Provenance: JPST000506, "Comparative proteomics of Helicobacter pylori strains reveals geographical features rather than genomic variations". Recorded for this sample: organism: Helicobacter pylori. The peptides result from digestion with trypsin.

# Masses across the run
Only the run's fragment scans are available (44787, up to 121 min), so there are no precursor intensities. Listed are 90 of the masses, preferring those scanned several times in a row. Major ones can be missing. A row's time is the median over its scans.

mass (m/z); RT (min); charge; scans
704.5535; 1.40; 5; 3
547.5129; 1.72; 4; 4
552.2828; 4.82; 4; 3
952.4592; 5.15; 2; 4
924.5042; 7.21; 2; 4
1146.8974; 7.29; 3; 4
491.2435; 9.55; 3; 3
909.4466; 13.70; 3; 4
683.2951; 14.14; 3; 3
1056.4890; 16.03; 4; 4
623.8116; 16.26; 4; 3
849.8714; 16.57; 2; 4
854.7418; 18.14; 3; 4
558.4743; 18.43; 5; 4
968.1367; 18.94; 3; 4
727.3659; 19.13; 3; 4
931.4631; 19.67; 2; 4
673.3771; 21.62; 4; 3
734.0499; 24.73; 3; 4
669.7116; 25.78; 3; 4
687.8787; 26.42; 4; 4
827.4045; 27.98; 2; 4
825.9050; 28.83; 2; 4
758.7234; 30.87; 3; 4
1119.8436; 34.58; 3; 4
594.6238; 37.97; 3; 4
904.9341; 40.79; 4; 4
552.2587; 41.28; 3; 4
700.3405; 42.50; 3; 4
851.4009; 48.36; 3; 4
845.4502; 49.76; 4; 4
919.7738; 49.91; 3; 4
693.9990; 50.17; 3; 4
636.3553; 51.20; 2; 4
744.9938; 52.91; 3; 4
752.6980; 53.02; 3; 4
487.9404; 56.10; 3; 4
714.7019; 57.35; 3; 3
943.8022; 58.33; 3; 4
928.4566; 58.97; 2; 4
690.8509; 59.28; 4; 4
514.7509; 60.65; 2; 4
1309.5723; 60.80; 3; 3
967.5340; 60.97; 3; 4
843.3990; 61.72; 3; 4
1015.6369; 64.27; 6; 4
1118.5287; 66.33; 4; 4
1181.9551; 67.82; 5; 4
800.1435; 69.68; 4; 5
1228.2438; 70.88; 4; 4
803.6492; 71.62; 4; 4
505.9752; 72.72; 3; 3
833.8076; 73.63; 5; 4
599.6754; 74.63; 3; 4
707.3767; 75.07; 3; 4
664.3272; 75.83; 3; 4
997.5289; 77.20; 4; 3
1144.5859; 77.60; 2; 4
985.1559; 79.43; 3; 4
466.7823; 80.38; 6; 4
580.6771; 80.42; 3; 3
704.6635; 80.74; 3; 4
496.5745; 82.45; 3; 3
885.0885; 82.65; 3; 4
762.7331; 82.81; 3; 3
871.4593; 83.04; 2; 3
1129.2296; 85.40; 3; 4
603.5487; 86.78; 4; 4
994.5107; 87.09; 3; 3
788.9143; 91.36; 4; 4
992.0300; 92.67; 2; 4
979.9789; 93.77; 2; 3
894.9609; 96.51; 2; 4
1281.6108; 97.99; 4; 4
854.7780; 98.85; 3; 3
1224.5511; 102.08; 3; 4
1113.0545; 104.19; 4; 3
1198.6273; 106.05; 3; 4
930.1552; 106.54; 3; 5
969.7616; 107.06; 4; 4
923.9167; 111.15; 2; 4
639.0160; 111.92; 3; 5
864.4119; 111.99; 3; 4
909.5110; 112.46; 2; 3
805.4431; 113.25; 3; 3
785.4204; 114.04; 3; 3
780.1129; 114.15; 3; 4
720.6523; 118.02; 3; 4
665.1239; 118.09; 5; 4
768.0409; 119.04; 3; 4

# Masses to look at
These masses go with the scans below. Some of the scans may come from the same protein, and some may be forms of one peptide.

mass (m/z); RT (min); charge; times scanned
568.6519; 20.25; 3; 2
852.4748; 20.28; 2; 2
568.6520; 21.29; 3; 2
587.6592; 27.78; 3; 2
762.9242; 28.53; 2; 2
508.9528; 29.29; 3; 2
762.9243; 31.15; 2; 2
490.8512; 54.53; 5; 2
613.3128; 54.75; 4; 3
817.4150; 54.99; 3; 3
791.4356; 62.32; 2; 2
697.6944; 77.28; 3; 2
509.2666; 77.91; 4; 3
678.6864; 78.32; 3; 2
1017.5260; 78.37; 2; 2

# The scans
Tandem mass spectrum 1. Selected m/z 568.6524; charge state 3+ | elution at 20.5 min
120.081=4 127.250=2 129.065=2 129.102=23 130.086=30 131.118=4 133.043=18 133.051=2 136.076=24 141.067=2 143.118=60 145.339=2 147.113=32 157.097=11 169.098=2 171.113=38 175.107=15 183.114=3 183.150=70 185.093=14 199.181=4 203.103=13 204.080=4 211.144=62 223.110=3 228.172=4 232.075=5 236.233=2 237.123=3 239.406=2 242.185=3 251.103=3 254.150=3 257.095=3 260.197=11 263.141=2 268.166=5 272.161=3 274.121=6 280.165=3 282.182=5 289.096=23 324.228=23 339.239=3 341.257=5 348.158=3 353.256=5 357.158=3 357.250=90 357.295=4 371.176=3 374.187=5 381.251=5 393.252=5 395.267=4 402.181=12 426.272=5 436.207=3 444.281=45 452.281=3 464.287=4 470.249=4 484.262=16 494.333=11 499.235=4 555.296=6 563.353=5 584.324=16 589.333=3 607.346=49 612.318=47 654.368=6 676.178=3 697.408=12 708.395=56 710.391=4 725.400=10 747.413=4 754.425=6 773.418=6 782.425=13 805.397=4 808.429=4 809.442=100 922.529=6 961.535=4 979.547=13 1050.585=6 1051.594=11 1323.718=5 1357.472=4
Likeliest peptide: VAPLLC(cam)AGITTYSPLK
Probability: 0.99
Source protein: Alcohol dehydrogenase (AM496_02885, A0ABD4B6E0)
Assignments: int. AG 129.065, y1-H2O 129.102, y1-NH3 130.086, imm(C(cam)) 133.043, imm(Y) 136.076, a2 143.118, y1 147.113, int. SP-CO 157.097, int. AP 169.098, b2 171.113, int. TT-CO 175.107, int. PL-CO 183.150, int. SP 185.093, int. TT 203.103, int. C(cam)A-CO 204.080, int. PL 211.144, int. YS-CO 223.110, int. C(cam)A 232.075, y2-H2O 242.185, int. YS 251.103, int. GIT-H2O 254.150, y2 260.197, b3 268.166, int. GIT 272.161, int. LC(cam) 274.121, int. APL 282.182, int. C(cam)AG 289.096, int. PLL 324.228, y3-H2O 339.239, int. YSP 348.158, a4 353.256, y3 357.250, b4 381.251, int. APLL 395.267, int. LC(cam)AG 402.181, y4-H2O 426.272, y4 444.281, int. PLLC(cam) 484.262, b5 494.333, int. PLLC(cam)A 555.296, y5-H2O 589.333, y5 607.346, int. PLLC(cam)AG 612.318, b6 654.368, a7 697.408, y6 708.395, b7 725.400, a8 754.425, b8 782.425, y7 809.442, y8 922.529, y9-H2O 961.535, y9 979.547, y10 1050.585

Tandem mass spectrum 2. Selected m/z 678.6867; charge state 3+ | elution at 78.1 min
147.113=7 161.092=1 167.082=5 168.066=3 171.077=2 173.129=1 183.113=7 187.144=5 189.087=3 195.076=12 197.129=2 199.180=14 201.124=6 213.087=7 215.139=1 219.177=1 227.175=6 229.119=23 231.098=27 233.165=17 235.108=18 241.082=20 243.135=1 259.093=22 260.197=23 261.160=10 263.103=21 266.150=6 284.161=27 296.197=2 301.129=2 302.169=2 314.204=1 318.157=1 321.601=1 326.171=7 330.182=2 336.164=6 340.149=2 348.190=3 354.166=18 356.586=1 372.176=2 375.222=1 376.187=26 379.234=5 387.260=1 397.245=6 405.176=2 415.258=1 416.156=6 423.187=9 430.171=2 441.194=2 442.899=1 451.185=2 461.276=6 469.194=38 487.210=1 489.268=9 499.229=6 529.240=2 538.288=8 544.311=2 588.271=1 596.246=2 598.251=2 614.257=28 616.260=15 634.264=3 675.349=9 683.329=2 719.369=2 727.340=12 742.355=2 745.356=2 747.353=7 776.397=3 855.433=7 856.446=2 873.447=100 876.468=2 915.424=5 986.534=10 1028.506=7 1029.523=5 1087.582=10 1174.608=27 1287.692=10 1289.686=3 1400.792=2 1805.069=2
Likeliest peptide: EELDFIISTIPTHYDLK
Probability: 0.99
Source protein: Alcohol dehydrogenase (AM496_02885, A0ABD4B6E0)
Assignments: y1 147.113, int. ST-CO 161.092, int. ST-H2O 171.077, int. IS-CO 173.129, int. IS-H2O 183.113, int. TI-CO 187.144, int. ST 189.087, int. TI-H2O 197.129, int. II-CO 199.180, int. IS 201.124, int. TI 215.139, int. II 227.175, int. LD 229.119, a2 231.098, int. FI-CO 233.165, int. DF-CO 235.108, b2-H2O 241.082, int. EL 243.135, b2 259.093, y2 260.197, int. FI 261.160, int. DF 263.103, int. IST-H2O 284.161, int. HY 301.129, int. IST 302.169, int. PTH-H2O 318.157, int. PTH 336.164, b3-H2O 354.166, b3 372.176, y3 375.222, int. LDF 376.187, int. IIST 415.258, int. HYD 416.156, int. FIIS 461.276, b4-H2O 469.194, b4 487.210, int. LDFI 489.268, int. PTHY 499.229, int. HYDL 529.240, y4 538.288, int. PTHYD 614.257, b5-H2O 616.260, b5 634.264, y5 675.349, int. PTHYDL 727.340, b6 747.353, y6 776.397, y7-H2O 855.433, y7 873.447, y8 986.534, y9 1087.582, y10 1174.608, y11 1287.692, y12 1400.792

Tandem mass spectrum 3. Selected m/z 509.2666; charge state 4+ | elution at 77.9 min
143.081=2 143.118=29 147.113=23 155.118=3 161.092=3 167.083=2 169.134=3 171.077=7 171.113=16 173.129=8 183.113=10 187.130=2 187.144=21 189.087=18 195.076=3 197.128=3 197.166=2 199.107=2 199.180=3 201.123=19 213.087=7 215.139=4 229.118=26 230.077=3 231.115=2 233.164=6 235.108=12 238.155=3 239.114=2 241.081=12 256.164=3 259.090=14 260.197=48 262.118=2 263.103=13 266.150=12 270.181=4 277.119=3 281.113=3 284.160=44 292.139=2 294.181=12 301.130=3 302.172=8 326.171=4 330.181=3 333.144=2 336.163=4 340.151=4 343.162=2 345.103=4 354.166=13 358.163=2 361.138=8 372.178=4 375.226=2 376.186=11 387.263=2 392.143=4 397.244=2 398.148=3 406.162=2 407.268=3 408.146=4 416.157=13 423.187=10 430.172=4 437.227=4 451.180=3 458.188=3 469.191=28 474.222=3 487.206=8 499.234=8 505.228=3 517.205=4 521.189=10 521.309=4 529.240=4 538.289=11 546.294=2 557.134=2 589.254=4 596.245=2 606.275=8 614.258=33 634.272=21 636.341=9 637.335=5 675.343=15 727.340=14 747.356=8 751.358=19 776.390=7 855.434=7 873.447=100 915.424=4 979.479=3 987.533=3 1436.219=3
The same neutral mass as scan 2, at another charge and at about the same time. Recurring here: scan 2's b6, y1, y2, y3, y4, y5, y6 and y7.
Likeliest peptide: EELDFIISTIPTHYDLK
Probability: 0.99
Source protein: Alcohol dehydrogenase (AM496_02885, A0ABD4B6E0)
Assignments: y1 147.113, b2-H2O 241.081, b2 259.090, y2 260.197, int. IST-H2O 284.160, int. IST 302.172, int. ELD-H2O 340.151, b3-H2O 354.166, int. ELD 358.163, b3 372.178, y3 375.226, int. LDF 376.186, int. HYD 416.157, y7++ 437.227, b4-H2O 469.191, b4 487.206, int. PTHY 499.234, int. ELDF 505.228, int. THYD 517.205, int. HYDL 529.240, y4 538.289, a5 606.275, int. PTHYD 614.258, b5 634.272, y5 675.343, int. PTHYDL 727.340, b6 747.356, y6 776.390, y7-H2O 855.434, y7 873.447

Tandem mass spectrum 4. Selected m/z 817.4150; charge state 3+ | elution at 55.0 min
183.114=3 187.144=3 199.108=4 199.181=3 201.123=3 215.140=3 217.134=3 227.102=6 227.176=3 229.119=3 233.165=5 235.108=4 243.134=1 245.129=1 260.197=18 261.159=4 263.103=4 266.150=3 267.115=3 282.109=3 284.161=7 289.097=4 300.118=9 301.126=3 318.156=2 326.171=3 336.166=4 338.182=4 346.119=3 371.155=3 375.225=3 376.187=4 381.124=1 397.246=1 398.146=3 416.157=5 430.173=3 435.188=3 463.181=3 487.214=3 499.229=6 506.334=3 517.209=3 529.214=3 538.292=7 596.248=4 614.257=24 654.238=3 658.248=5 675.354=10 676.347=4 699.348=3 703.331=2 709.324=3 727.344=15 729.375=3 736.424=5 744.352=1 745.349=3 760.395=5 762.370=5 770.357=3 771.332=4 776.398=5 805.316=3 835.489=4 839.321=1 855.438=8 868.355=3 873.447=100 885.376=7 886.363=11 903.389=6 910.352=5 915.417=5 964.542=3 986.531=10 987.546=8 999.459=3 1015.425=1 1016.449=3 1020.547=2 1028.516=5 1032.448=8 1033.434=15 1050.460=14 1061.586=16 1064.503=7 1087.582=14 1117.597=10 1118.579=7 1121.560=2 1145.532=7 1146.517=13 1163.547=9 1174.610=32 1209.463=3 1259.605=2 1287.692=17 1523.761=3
Relative to scan 2, the neutral mass is about 416.18 Da heavier. Shared peaks include scan 2's y4, y5, y6, y7, y8, y9, y10 and y11. Shifted by that mass: that scan's b4 to 903.389 (b7 here), b5 to 1050.460 (b8 here), b6 to 1163.547 (b9 here).
Likeliest peptide: QC(cam)KEELDFIISTIPTHYDLK
Probability: 0.99
Source protein: Alcohol dehydrogenase (AM496_02885, A0ABD4B6E0)
Assignments: int. IS-H2O 183.114, int. TI-CO 187.144, int. PT 199.108, int. II-CO 199.181, int. IS 201.123, int. TI 215.140, int. II 227.176, int. LD 229.119, int. FI-CO 233.165, int. DF-CO 235.108, int. EL 243.134, y2 260.197, int. FI 261.159, int. DF 263.103, b2 289.097, int. PTH-H2O 318.156, int. PTH 336.166, y5++ 338.182, y3 375.225, int. LDF 376.187, int. HYD 416.157, int. PTHY 499.229, int. THYD 517.209, b4-NH3 529.214, y4 538.292, int. PTHYD 614.257, b5-NH3 658.248, y5 675.354, int. PTHYDL 727.344, b6-H2O 770.357, b6-NH3 771.332, y6 776.398, y7-H2O 855.438, y7 873.447, b7-H2O 885.376, b7-NH3 886.363, b7 903.389, y8 986.531, b8-H2O 1032.448, b8-NH3 1033.434, b8 1050.460, y9 1087.582, b9-H2O 1145.532, b9-NH3 1146.517, b9 1163.547, y10 1174.610, b10-NH3 1259.605, y11 1287.692

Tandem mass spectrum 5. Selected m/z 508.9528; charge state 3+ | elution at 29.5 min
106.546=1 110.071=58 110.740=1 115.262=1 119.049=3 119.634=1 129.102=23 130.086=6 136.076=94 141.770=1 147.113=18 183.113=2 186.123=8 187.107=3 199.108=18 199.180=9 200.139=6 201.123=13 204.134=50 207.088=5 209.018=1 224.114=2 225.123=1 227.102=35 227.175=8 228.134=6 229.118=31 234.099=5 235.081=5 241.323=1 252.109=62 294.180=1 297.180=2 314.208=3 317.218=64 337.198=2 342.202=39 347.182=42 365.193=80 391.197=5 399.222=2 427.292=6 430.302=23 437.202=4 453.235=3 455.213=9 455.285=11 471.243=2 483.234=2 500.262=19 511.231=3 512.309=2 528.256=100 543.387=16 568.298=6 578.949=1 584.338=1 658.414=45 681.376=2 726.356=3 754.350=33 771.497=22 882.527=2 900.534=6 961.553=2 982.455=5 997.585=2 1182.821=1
Likeliest peptide: HNIYPEIDLILGK
Probability: 0.99
Source protein: a variant or close relative of Alcohol dehydrogenase (AM496_02885, A0ABD4B6E0)
Assignments: imm(H) 110.071, y1-H2O 129.102, y1-NH3 130.086, imm(Y) 136.076, y1 147.113, y2-H2O 186.123, y2-NH3 187.107, int. PE-CO 199.108, int. LI-CO 199.180, int. NI-CO 200.139, int. ID-CO 201.123, y2 204.134, a2 224.114, int. PE 227.102, int. LI 227.175, int. NI 228.134, int. ID 229.118, b2-H2O 234.099, b2-NH3 235.081, b2 252.109, y3 317.218, a3 337.198, int. IDL 342.202, b3-H2O 347.182, b3 365.193, int. NIY 391.197, y4 430.302, int. PEID 455.213, int. IDLI 455.285, int. EIDL 471.243, a4 500.262, b4-NH3 511.231, b4 528.256, y5 543.387, int. PEIDL 568.298, y6 658.414, a6 726.356, b6 754.350, y7 771.497, y8-H2O 882.527, y8 900.534, b8 982.455, y9 997.585

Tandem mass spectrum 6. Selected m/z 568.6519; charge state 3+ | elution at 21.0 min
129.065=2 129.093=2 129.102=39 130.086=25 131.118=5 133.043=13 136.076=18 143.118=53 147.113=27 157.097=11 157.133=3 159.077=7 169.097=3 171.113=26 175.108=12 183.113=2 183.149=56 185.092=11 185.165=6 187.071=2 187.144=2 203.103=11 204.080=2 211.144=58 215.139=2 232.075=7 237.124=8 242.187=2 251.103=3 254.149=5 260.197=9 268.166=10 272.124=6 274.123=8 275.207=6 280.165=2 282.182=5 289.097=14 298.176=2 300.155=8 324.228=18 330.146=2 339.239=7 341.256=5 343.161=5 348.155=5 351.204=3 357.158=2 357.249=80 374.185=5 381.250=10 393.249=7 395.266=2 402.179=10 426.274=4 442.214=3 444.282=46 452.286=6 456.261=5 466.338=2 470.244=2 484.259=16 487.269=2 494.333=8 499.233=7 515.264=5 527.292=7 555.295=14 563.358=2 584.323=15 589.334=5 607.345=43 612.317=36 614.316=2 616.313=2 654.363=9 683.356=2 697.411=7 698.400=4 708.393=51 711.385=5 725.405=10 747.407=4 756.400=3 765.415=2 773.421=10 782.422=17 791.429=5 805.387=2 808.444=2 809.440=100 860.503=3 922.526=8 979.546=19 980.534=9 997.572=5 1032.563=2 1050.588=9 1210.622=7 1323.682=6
Same precursor as scan 1. Recurring here: that scan's y3, y4, y5, y6, y7, y8, y9 and y10.
Likeliest peptide: VAPLLC(cam)AGITTYSPLK
Probability: 0.99
Source protein: Alcohol dehydrogenase (AM496_02885, A0ABD4B6E0)
Assignments: int. AG 129.065, y1-H2O 129.102, y1-NH3 130.086, imm(C(cam)) 133.043, imm(Y) 136.076, a2 143.118, y1 147.113, int. SP-CO 157.097, int. AP 169.097, b2 171.113, int. TT-CO 175.108, int. PL-CO 183.149, int. SP 185.092, int. IT-CO 187.144, int. TT 203.103, int. C(cam)A-CO 204.080, int. PL 211.144, int. IT 215.139, int. C(cam)A 232.075, y2-H2O 242.187, int. YS 251.103, y2 260.197, b3 268.166, int. LC(cam) 274.123, int. SPL-H2O 280.165, int. APL 282.182, int. C(cam)AG 289.097, int. SPL 298.176, int. PLL 324.228, int. YSP-H2O 330.146, y3-H2O 339.239, int. YSP 348.155, y3 357.249, b4 381.250, int. APLL 395.266, int. LC(cam)AG 402.179, y4-H2O 426.274, y4 444.282, a5 466.338, int. PLLC(cam) 484.259, b5 494.333, int. PLLC(cam)A 555.295, y5-H2O 589.334, y5 607.345, int. PLLC(cam)AG 612.317, b6 654.363, a7 697.411, y6 708.393, b7 725.405, b8 782.422, y7-H2O 791.429, y7 809.440, y8 922.526, y9 979.546, y10-H2O 1032.563, y10 1050.588, y11 1210.622

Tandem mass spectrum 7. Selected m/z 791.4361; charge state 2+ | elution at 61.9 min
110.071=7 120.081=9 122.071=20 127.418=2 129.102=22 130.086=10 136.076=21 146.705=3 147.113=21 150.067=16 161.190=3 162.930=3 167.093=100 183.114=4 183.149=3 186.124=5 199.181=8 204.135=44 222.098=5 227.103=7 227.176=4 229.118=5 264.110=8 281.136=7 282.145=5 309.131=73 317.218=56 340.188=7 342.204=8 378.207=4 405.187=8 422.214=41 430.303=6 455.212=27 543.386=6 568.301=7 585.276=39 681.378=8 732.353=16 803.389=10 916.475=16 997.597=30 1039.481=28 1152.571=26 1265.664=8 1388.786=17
Relative to scan 5, the neutral mass is about 57.02 Da heavier. Shared peaks include that scan's y1, y2, y3, y4, y5 and y9. Moved by the same mass: that scan's b2 to 309.131, b3 to 422.214, b4 to 585.276, b8 to 1039.481.
Likeliest peptide: (cam)-HNIYPEIDLILGK
Probability: 0.55
Could also be: H(cam)NIYPEIDLILGK (0.20)
Source protein: a variant or close relative of Alcohol dehydrogenase (AM496_02885, A0ABD4B6E0), if the peptide is right
Assignments (best match): imm(H) 110.071, y1-H2O 129.102, y1-NH3 130.086, imm(Y) 136.076, y1 147.113, a1 167.093, y2-H2O 186.124, int. LI-CO 199.181, y2 204.135, int. PE 227.103, int. LI 227.176, int. ID 229.118, a2 281.136, b2 309.131, y3 317.218, int. PEI 340.188, int. IDL 342.204, b3-NH3 405.187, b3 422.214, y4 430.303, int. PEID 455.212, y5 543.386, int. PEIDL 568.301, b4 585.276, int. PEIDLI 681.378, y9 997.597, b8 1039.481, b9 1152.571, b10 1265.664

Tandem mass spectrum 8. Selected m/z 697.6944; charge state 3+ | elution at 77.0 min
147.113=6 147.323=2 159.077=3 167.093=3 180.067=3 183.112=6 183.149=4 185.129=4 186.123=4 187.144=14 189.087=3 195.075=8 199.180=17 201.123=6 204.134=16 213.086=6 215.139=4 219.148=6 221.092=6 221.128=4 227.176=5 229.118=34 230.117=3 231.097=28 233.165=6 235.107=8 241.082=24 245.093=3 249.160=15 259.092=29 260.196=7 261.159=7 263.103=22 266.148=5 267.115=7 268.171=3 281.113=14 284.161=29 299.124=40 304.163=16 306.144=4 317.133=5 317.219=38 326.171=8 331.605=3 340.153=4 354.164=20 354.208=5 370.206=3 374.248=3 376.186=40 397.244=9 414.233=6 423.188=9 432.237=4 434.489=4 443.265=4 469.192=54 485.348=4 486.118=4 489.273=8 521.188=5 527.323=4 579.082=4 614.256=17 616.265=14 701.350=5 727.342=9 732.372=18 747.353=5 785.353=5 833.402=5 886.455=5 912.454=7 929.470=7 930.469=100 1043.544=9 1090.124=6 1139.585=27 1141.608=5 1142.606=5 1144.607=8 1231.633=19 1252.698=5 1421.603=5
Compared with scan 2, the neutral mass is about 57.02 Da heavier. The peaks in common include scan 2's b2 and b6. Shifted by that mass: that scan's y1 to 204.134, y2 to 317.219, y3 to 432.237, y5 to 732.372, y6 to 833.402.
Likeliest peptide: EELDFIISTIPTHYDLK(cam)
Probability: 0.60
Could also be: EELDFIISTIPTH(cam)YDLK (0.10); EELDFIISTIPTHYD(cam)LK (0.05)
Source protein: Alcohol dehydrogenase (AM496_02885, A0ABD4B6E0), if the peptide is right
Assignments (best match): int. IS-H2O 183.112, y1-H2O 186.123, int. TI-CO 187.144, int. ST 189.087, int. II-CO 199.180, int. IS 201.123, y1 204.134, int. TI 215.139, int. II 227.176, int. LD 229.118, a2 231.097, int. FI-CO 233.165, int. DF-CO 235.107, b2-H2O 241.082, b2 259.092, int. FI 261.159, int. DF 263.103, y2 317.219, b3-H2O 354.164, int. LDF 376.186, y3-H2O 414.233, y3 432.237, b4-H2O 469.192, int. LDFI 489.273, int. PTHYD 614.256, b5-H2O 616.265, int. PTHYDL 727.342, y5 732.372, b6 747.353, y6 833.402, y7-H2O 912.454, b8-H2O 929.470, y7 930.469, y8 1043.544, y9 1144.607, y10 1231.633

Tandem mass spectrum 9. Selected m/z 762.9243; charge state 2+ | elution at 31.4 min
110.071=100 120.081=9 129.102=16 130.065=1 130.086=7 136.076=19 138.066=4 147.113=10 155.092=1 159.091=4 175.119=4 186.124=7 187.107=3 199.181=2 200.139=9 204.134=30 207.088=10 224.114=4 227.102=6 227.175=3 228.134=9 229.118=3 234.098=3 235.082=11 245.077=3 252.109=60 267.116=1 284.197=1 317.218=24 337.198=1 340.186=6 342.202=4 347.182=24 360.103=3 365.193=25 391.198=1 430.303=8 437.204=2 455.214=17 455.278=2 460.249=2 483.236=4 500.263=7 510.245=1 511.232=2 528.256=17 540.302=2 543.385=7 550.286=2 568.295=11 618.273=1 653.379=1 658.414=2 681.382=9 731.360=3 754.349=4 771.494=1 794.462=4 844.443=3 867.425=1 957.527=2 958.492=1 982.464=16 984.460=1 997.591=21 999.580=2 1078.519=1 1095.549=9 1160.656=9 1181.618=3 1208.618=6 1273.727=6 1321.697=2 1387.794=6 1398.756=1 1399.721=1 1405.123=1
The same neutral mass as scan 5, at another charge, but 2 min later. Recurring here: scan 5's y1, y2, y3, y4, y5, y6, y7 and y9.
Likeliest peptide: HNIYPEIDLILGK
Probability: 0.99
Source protein: a variant or close relative of Alcohol dehydrogenase (AM496_02885, A0ABD4B6E0)
Assignments: imm(H) 110.071, y1-H2O 129.102, y1-NH3 130.086, imm(Y) 136.076, y1 147.113, y2-H2O 186.124, y2-NH3 187.107, int. LI-CO 199.181, int. NI-CO 200.139, y2 204.134, a2 224.114, int. PE 227.102, int. LI 227.175, int. NI 228.134, int. ID 229.118, b2-H2O 234.098, b2-NH3 235.082, b2 252.109, int. ILG 284.197, y3 317.218, a3 337.198, int. PEI 340.186, int. IDL 342.202, b3-H2O 347.182, b3 365.193, int. NIY 391.198, y4 430.303, int. PEID 455.214, a4 500.263, b4-H2O 510.245, b4-NH3 511.232, b4 528.256, y5 543.385, int. PEIDL 568.295, y6 658.414, int. PEIDLI 681.382, b6 754.349, y7 771.494, b7 867.425, b8 982.464, y9 997.591, b9-NH3 1078.519, b9 1095.549, y10 1160.656, b10 1208.618, y11 1273.727, b11 1321.697, y12 1387.794

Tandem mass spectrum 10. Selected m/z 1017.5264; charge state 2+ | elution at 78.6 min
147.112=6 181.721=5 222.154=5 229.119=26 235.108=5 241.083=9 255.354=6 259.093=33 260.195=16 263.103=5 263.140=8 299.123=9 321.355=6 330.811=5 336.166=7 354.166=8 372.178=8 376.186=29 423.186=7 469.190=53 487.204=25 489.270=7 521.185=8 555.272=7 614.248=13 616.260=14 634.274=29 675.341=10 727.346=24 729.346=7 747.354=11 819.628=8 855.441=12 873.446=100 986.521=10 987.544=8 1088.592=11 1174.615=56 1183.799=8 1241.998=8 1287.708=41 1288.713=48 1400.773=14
The same neutral mass as scan 2, in a different charge state. Recurring here: that scan's y1, y2, y5, y7, y8, y10, y11 and y12.
Likeliest peptide: EELDFIISTIPTHYDLK
Probability: 0.99
Source protein: Alcohol dehydrogenase (AM496_02885, A0ABD4B6E0)
Assignments: y1 147.112, int. LD 229.119, int. DF-CO 235.108, b2-H2O 241.083, b2 259.093, y2 260.195, int. DF 263.103, int. PTH 336.166, b3-H2O 354.166, b3 372.178, int. LDF 376.186, b4-H2O 469.190, b4 487.204, int. LDFI 489.270, b5-H2O 616.260, b5 634.274, y5 675.341, b6-H2O 729.346, b6 747.354, y7-H2O 855.441, y7 873.446, y8 986.521, y10 1174.615, y11 1287.708, y11 isotope 1288.713, y12 1400.773

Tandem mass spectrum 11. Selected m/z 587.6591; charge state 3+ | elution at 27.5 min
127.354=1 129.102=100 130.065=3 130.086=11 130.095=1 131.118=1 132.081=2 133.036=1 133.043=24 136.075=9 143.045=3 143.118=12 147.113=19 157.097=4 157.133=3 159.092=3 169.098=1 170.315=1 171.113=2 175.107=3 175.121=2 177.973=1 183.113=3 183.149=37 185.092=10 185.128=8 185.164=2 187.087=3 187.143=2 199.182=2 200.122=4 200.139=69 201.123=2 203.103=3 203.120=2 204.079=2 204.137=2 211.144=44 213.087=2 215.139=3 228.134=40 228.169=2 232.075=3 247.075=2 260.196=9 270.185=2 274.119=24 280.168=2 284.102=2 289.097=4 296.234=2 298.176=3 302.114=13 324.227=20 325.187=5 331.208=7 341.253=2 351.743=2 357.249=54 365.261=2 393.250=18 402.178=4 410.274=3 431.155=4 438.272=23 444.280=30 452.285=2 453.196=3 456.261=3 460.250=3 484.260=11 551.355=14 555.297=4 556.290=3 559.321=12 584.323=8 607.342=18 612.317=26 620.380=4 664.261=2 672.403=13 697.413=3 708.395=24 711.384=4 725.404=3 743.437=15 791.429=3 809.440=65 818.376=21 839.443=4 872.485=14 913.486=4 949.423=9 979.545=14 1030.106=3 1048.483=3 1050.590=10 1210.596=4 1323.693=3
Against scan 1, the neutral mass is about 57.02 Da heavier. Recurring here: scan 1's y2, y3, y4, y5, y6, y7, y9 and y10. Shifted by that mass: that scan's b2 to 228.134, b3 to 325.187, b4 to 438.272, b5 to 551.355, b6 to 711.384.
Likeliest peptide: (cam)-VAPLLC(cam)AGITTYSPLK
Probability: 0.90
Source protein: Alcohol dehydrogenase (AM496_02885, A0ABD4B6E0)
Assignments: a1 129.102, y1-NH3 130.086, imm(C(cam)) 133.043, imm(Y) 136.075, int. GI-CO 143.118, y1 147.113, b1 157.097, int. AP 169.098, int. GI 171.113, int. TT-CO 175.107, int. PL-CO 183.149, int. SP 185.092, int. IT-CO 187.143, a2 200.139, int. TT 203.103, int. C(cam)A-CO 204.079, int. PL 211.144, int. IT 215.139, b2 228.134, int. C(cam)A 232.075, y2 260.196, int. C(cam)AG 289.097, int. SPL 298.176, int. PLL 324.227, b3 325.187, y3 357.249, int. LC(cam)AG 402.178, a4 410.274, b4 438.272, y4 444.280, int. TTYS 453.196, int. PLLC(cam) 484.260, b5 551.355, int. PLLC(cam)A 555.297, y5 607.342, int. PLLC(cam)AG 612.317, y6 708.395, b6 711.384, y7-H2O 791.429, y7 809.440, b8 839.443, y9 979.545, y10 1050.590, y12 1323.693

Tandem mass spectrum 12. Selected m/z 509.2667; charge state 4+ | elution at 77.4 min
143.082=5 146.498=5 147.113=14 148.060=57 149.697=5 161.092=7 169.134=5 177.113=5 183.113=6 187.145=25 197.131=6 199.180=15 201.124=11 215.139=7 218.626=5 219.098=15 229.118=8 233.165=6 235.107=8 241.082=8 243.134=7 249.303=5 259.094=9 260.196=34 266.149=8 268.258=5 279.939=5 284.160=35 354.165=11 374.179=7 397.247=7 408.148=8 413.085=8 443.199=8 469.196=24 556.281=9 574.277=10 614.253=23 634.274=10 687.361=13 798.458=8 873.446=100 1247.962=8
The same precursor as scan 3. Shared peaks include scan 3's b2, b5, y1, y2 and y7.
Likeliest peptide: EELDFIISTIPTHYDLK
Probability: 0.90
Source protein: Alcohol dehydrogenase (AM496_02885, A0ABD4B6E0)
Assignments: y1 147.113, b2-H2O 241.082, b2 259.094, y2 260.196, b3-H2O 354.165, b4-H2O 469.196, int. PTHYD 614.253, b5 634.274, y7 873.446

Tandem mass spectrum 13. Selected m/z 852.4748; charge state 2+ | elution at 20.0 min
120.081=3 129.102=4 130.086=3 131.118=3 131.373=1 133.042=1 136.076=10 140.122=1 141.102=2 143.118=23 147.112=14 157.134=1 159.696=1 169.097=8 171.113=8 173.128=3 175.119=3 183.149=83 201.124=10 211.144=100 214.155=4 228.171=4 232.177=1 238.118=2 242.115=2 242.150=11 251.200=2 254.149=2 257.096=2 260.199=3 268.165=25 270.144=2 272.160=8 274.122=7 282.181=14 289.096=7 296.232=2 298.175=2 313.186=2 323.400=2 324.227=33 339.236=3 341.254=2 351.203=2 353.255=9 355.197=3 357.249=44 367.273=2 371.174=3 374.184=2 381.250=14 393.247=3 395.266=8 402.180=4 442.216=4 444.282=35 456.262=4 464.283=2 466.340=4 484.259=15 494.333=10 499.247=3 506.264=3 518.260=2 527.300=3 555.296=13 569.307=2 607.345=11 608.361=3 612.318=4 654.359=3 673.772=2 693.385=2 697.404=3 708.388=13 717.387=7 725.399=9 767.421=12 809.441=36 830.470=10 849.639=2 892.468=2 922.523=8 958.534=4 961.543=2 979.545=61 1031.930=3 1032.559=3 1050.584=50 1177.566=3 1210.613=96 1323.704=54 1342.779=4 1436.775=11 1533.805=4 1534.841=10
The same neutral mass as scan 1, at another charge and at about the same time. Recurring here: scan 1's y3, y4, y5, y6, y7, y8, y9 and y10.
Likeliest peptide: VAPLLC(cam)AGITTYSPLK
Probability: 0.99
Source protein: Alcohol dehydrogenase (AM496_02885, A0ABD4B6E0)
Assignments: y1-H2O 129.102, y1-NH3 130.086, imm(C(cam)) 133.042, imm(Y) 136.076, int. AP-CO 141.102, a2 143.118, y1 147.112, int. AP 169.097, b2 171.113, int. PL-CO 183.149, int. PL 211.144, int. AGI 242.150, int. GIT-H2O 254.149, y2 260.199, b3 268.165, int. GIT 272.160, int. LC(cam) 274.122, int. APL 282.181, int. C(cam)AG 289.096, int. SPL 298.175, int. PLL 324.227, y3-H2O 339.236, a4 353.255, y3 357.249, b4 381.250, int. APLL 395.266, int. LC(cam)AG 402.180, y4 444.282, a5 466.340, int. PLLC(cam) 484.259, b5 494.333, int. PLLC(cam)A 555.296, y5 607.345, int. PLLC(cam)AG 612.318, b6 654.359, a7 697.404, y6 708.388, b7 725.399, y14++ 767.421, y7 809.441, y8 922.523, y9-H2O 961.543, y9 979.545, y10 1050.584, y11 1210.613, y12 1323.704, y13 1436.775

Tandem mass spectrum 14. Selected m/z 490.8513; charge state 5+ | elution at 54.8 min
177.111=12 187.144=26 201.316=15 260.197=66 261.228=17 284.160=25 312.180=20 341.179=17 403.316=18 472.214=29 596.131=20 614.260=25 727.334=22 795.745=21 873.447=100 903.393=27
Same neutral mass as scan 4, at another charge and at about the same time. Recurring here: scan 4's b7, y2 and y7.
Likeliest peptide: QC(cam)KEELDFIISTIPTHYDLK
Probability: 0.60
Source protein: Alcohol dehydrogenase (AM496_02885, A0ABD4B6E0), if the peptide is right
Assignments: y2 260.197, int. PTHYD 614.260, y7 873.447, b7 903.393

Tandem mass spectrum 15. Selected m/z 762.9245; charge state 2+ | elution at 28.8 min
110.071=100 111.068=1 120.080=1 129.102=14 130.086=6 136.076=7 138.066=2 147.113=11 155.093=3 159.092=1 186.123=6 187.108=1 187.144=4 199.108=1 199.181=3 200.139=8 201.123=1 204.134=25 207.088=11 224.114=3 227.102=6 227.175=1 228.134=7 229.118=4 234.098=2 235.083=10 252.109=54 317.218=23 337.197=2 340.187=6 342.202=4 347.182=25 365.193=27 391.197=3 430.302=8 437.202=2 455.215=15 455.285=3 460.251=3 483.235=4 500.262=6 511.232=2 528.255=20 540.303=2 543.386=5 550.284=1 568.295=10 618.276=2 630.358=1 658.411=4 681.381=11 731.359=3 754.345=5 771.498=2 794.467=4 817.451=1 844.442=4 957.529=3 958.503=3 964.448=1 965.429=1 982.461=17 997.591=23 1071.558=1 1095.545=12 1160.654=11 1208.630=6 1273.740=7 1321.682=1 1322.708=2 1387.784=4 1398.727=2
Same precursor as scan 9, but 3 min earlier. Shared peaks include that scan's y4, y5, y6, y7, y9, y10, y11 and y12.
Likeliest peptide: HNIYPEIDLILGK
Probability: 0.99
Source protein: a variant or close relative of Alcohol dehydrogenase (AM496_02885, A0ABD4B6E0)
Assignments: imm(H) 110.071, y1-H2O 129.102, y1-NH3 130.086, imm(Y) 136.076, y1 147.113, y2-H2O 186.123, y2-NH3 187.108, int. PE-CO 199.108, int. LI-CO 199.181, int. NI-CO 200.139, int. ID-CO 201.123, y2 204.134, a2 224.114, int. PE 227.102, int. LI 227.175, int. NI 228.134, int. ID 229.118, b2-H2O 234.098, b2-NH3 235.083, b2 252.109, y3 317.218, a3 337.197, int. PEI 340.187, int. IDL 342.202, b3-H2O 347.182, b3 365.193, int. NIY 391.197, y4 430.302, int. PEID 455.215, int. IDLI 455.285, a4 500.262, b4-NH3 511.232, b4 528.255, y5 543.386, int. PEIDL 568.295, y6 658.411, int. PEIDLI 681.381, b6 754.345, y7 771.498, b8-H2O 964.448, b8-NH3 965.429, b8 982.461, y9 997.591, b9 1095.545, y10 1160.654, b10 1208.630, y11 1273.740, y12 1387.784

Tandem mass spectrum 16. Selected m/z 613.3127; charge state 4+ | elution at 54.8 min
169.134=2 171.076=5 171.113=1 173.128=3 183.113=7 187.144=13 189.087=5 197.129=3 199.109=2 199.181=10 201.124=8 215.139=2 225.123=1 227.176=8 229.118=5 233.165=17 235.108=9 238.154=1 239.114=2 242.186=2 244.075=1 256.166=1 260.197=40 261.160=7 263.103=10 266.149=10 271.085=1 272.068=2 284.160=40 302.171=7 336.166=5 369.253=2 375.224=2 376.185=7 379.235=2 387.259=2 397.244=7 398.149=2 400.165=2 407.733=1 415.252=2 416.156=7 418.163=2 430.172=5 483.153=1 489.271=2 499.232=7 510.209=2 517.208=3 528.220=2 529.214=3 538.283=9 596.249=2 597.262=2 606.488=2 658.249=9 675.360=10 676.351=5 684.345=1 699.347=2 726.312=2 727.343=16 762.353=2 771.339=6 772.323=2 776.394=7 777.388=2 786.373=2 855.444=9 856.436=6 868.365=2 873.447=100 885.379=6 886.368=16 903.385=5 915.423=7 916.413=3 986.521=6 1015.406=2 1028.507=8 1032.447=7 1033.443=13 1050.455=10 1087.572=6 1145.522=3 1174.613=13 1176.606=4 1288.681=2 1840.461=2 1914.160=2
Same neutral mass as scan 4, in a different charge state and at about the same time. The peaks in common include that scan's y2, y3, y4, y6, y7, y8, y9 and y10.
Likeliest peptide: QC(cam)KEELDFIISTIPTHYDLK
Probability: 0.99
Source protein: Alcohol dehydrogenase (AM496_02885, A0ABD4B6E0)
Assignments: int. ST-H2O 171.076, int. PT-CO 171.113, int. IS-CO 173.128, int. IS-H2O 183.113, int. TI-CO 187.144, int. ST 189.087, int. TI-H2O 197.129, int. PT 199.109, int. II-CO 199.181, int. IS 201.124, int. TI 215.139, int. II 227.176, int. LD 229.118, int. FI-CO 233.165, int. DF-CO 235.108, int. TH 239.114, y2-H2O 242.186, y2 260.197, int. FI 261.160, int. DF 263.103, b2-H2O 271.085, b2-NH3 272.068, int. IST-H2O 284.160, int. IST 302.171, int. PTH 336.166, y3 375.224, int. LDF 376.185, b3-NH3 400.165, int. IIST 415.252, int. HYD 416.156, int. LDFI 489.271, int. PTHY 499.232, b4-H2O 528.220, b4-NH3 529.214, y4 538.283, b5-NH3 658.249, int. PTHYDL 727.343, b6-NH3 771.339, y6 776.394, y7-H2O 855.444, y7 873.447, b7-H2O 885.379, b7-NH3 886.368, b7 903.385, y8 986.521, b8-H2O 1032.447, b8 1050.455, y9 1087.572, b9-H2O 1145.522, y10 1174.613

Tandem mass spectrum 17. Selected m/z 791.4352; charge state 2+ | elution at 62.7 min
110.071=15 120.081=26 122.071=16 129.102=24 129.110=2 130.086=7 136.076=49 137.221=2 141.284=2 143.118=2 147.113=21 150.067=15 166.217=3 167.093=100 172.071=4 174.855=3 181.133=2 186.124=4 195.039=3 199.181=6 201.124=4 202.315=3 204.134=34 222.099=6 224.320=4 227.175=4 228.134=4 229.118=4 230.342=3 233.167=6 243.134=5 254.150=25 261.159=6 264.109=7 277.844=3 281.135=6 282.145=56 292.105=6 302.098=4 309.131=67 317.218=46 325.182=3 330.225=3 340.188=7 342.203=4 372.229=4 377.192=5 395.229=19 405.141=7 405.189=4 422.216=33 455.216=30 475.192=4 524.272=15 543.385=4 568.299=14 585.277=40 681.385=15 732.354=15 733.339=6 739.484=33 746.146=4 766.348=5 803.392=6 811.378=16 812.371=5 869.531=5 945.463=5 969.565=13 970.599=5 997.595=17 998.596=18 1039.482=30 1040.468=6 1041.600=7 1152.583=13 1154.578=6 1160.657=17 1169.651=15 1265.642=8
Likeliest peptide: (cam)-HNIYPEIDLILGK
Probability: 0.40
Could also be: H(cam)NIYPEIDLILGK (0.30)
Source protein: a variant or close relative of Alcohol dehydrogenase (AM496_02885, A0ABD4B6E0), if the peptide is right
Assignments (best match): imm(H) 110.071, y1-H2O 129.102, y1-NH3 130.086, imm(Y) 136.076, y1 147.113, a1 167.093, y2-H2O 186.124, int. LI-CO 199.181, int. ID-CO 201.124, y2 204.134, int. LI 227.175, int. NI 228.134, int. ID 229.118, int. EI 243.134, a2 281.135, b2-NH3 292.105, b2 309.131, y3 317.218, int. PEI 340.188, int. IDL 342.203, b3-NH3 405.189, b3 422.216, int. PEID 455.216, y5 543.385, int. PEIDL 568.299, b4 585.277, int. PEIDLI 681.385, b6 811.378, y9 997.595, y9 isotope 998.596, b8 1039.482, b9 1152.583, y10 1160.657, b10 1265.642

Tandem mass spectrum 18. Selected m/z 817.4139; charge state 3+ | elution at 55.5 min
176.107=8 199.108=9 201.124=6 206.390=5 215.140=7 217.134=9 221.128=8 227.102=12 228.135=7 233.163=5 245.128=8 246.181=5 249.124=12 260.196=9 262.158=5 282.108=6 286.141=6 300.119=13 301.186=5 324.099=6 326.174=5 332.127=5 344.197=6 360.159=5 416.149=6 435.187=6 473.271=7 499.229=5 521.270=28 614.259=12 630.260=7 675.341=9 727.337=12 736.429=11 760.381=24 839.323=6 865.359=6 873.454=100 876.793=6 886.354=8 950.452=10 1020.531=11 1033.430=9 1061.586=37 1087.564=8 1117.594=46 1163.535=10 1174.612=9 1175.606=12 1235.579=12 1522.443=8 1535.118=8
The same neutral mass as scan 16, at another charge. The peaks in common include that scan's y2, y7, y9 and y10.
Likeliest peptide: QC(cam)KEELDFIISTIPTHYDLK
Probability: 0.90
Source protein: Alcohol dehydrogenase (AM496_02885, A0ABD4B6E0)
Assignments: y2 260.196, int. PTHY 499.229, y4-NH3 521.270, int. PTHYD 614.259, y5 675.341, int. PTHYDL 727.337, y7 873.454, b7-NH3 886.354, b8-NH3 1033.430, y9 1087.564, b9 1163.535, y10 1174.612, y10 isotope 1175.606

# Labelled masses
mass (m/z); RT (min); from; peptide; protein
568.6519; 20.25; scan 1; VAPLLC(cam)AGITTYSPLK; Alcohol dehydrogenase (A0ABD4B6E0)
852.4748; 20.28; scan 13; VAPLLC(cam)AGITTYSPLK; Alcohol dehydrogenase (A0ABD4B6E0)
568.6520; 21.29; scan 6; VAPLLC(cam)AGITTYSPLK; Alcohol dehydrogenase (A0ABD4B6E0)
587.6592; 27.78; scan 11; (cam)-VAPLLC(cam)AGITTYSPLK; Alcohol dehydrogenase (A0ABD4B6E0)
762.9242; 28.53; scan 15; HNIYPEIDLILGK; a variant or close relative of Alcohol dehydrogenase (A0ABD4B6E0)
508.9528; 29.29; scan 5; HNIYPEIDLILGK; a variant or close relative of Alcohol dehydrogenase (A0ABD4B6E0)
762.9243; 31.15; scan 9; HNIYPEIDLILGK; a variant or close relative of Alcohol dehydrogenase (A0ABD4B6E0)
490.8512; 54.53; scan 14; QC(cam)KEELDFIISTIPTHYDLK (uncertain); Alcohol dehydrogenase (A0ABD4B6E0), if the peptide is right
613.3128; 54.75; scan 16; QC(cam)KEELDFIISTIPTHYDLK; Alcohol dehydrogenase (A0ABD4B6E0)
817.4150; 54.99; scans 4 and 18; QC(cam)KEELDFIISTIPTHYDLK; Alcohol dehydrogenase (A0ABD4B6E0)
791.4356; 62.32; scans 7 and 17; (cam)-HNIYPEIDLILGK (uncertain); a variant or close relative of Alcohol dehydrogenase (A0ABD4B6E0), if the peptide is right
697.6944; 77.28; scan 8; EELDFIISTIPTHYDLK(cam) (uncertain); Alcohol dehydrogenase (A0ABD4B6E0), if the peptide is right
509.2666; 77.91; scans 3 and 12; EELDFIISTIPTHYDLK; Alcohol dehydrogenase (A0ABD4B6E0)
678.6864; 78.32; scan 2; EELDFIISTIPTHYDLK; Alcohol dehydrogenase (A0ABD4B6E0)
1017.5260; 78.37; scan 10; EELDFIISTIPTHYDLK; Alcohol dehydrogenase (A0ABD4B6E0)

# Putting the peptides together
- Scans 1, 2, 3, 4, 5, 6, 9, 10, 11, 12, 13, 15, 16 and 18: 4 peptides of Alcohol dehydrogenase (AM496_02885, A0ABD4B6E0) or of its close relatives. Scans 7, 8, 14 and 17 may belong here too.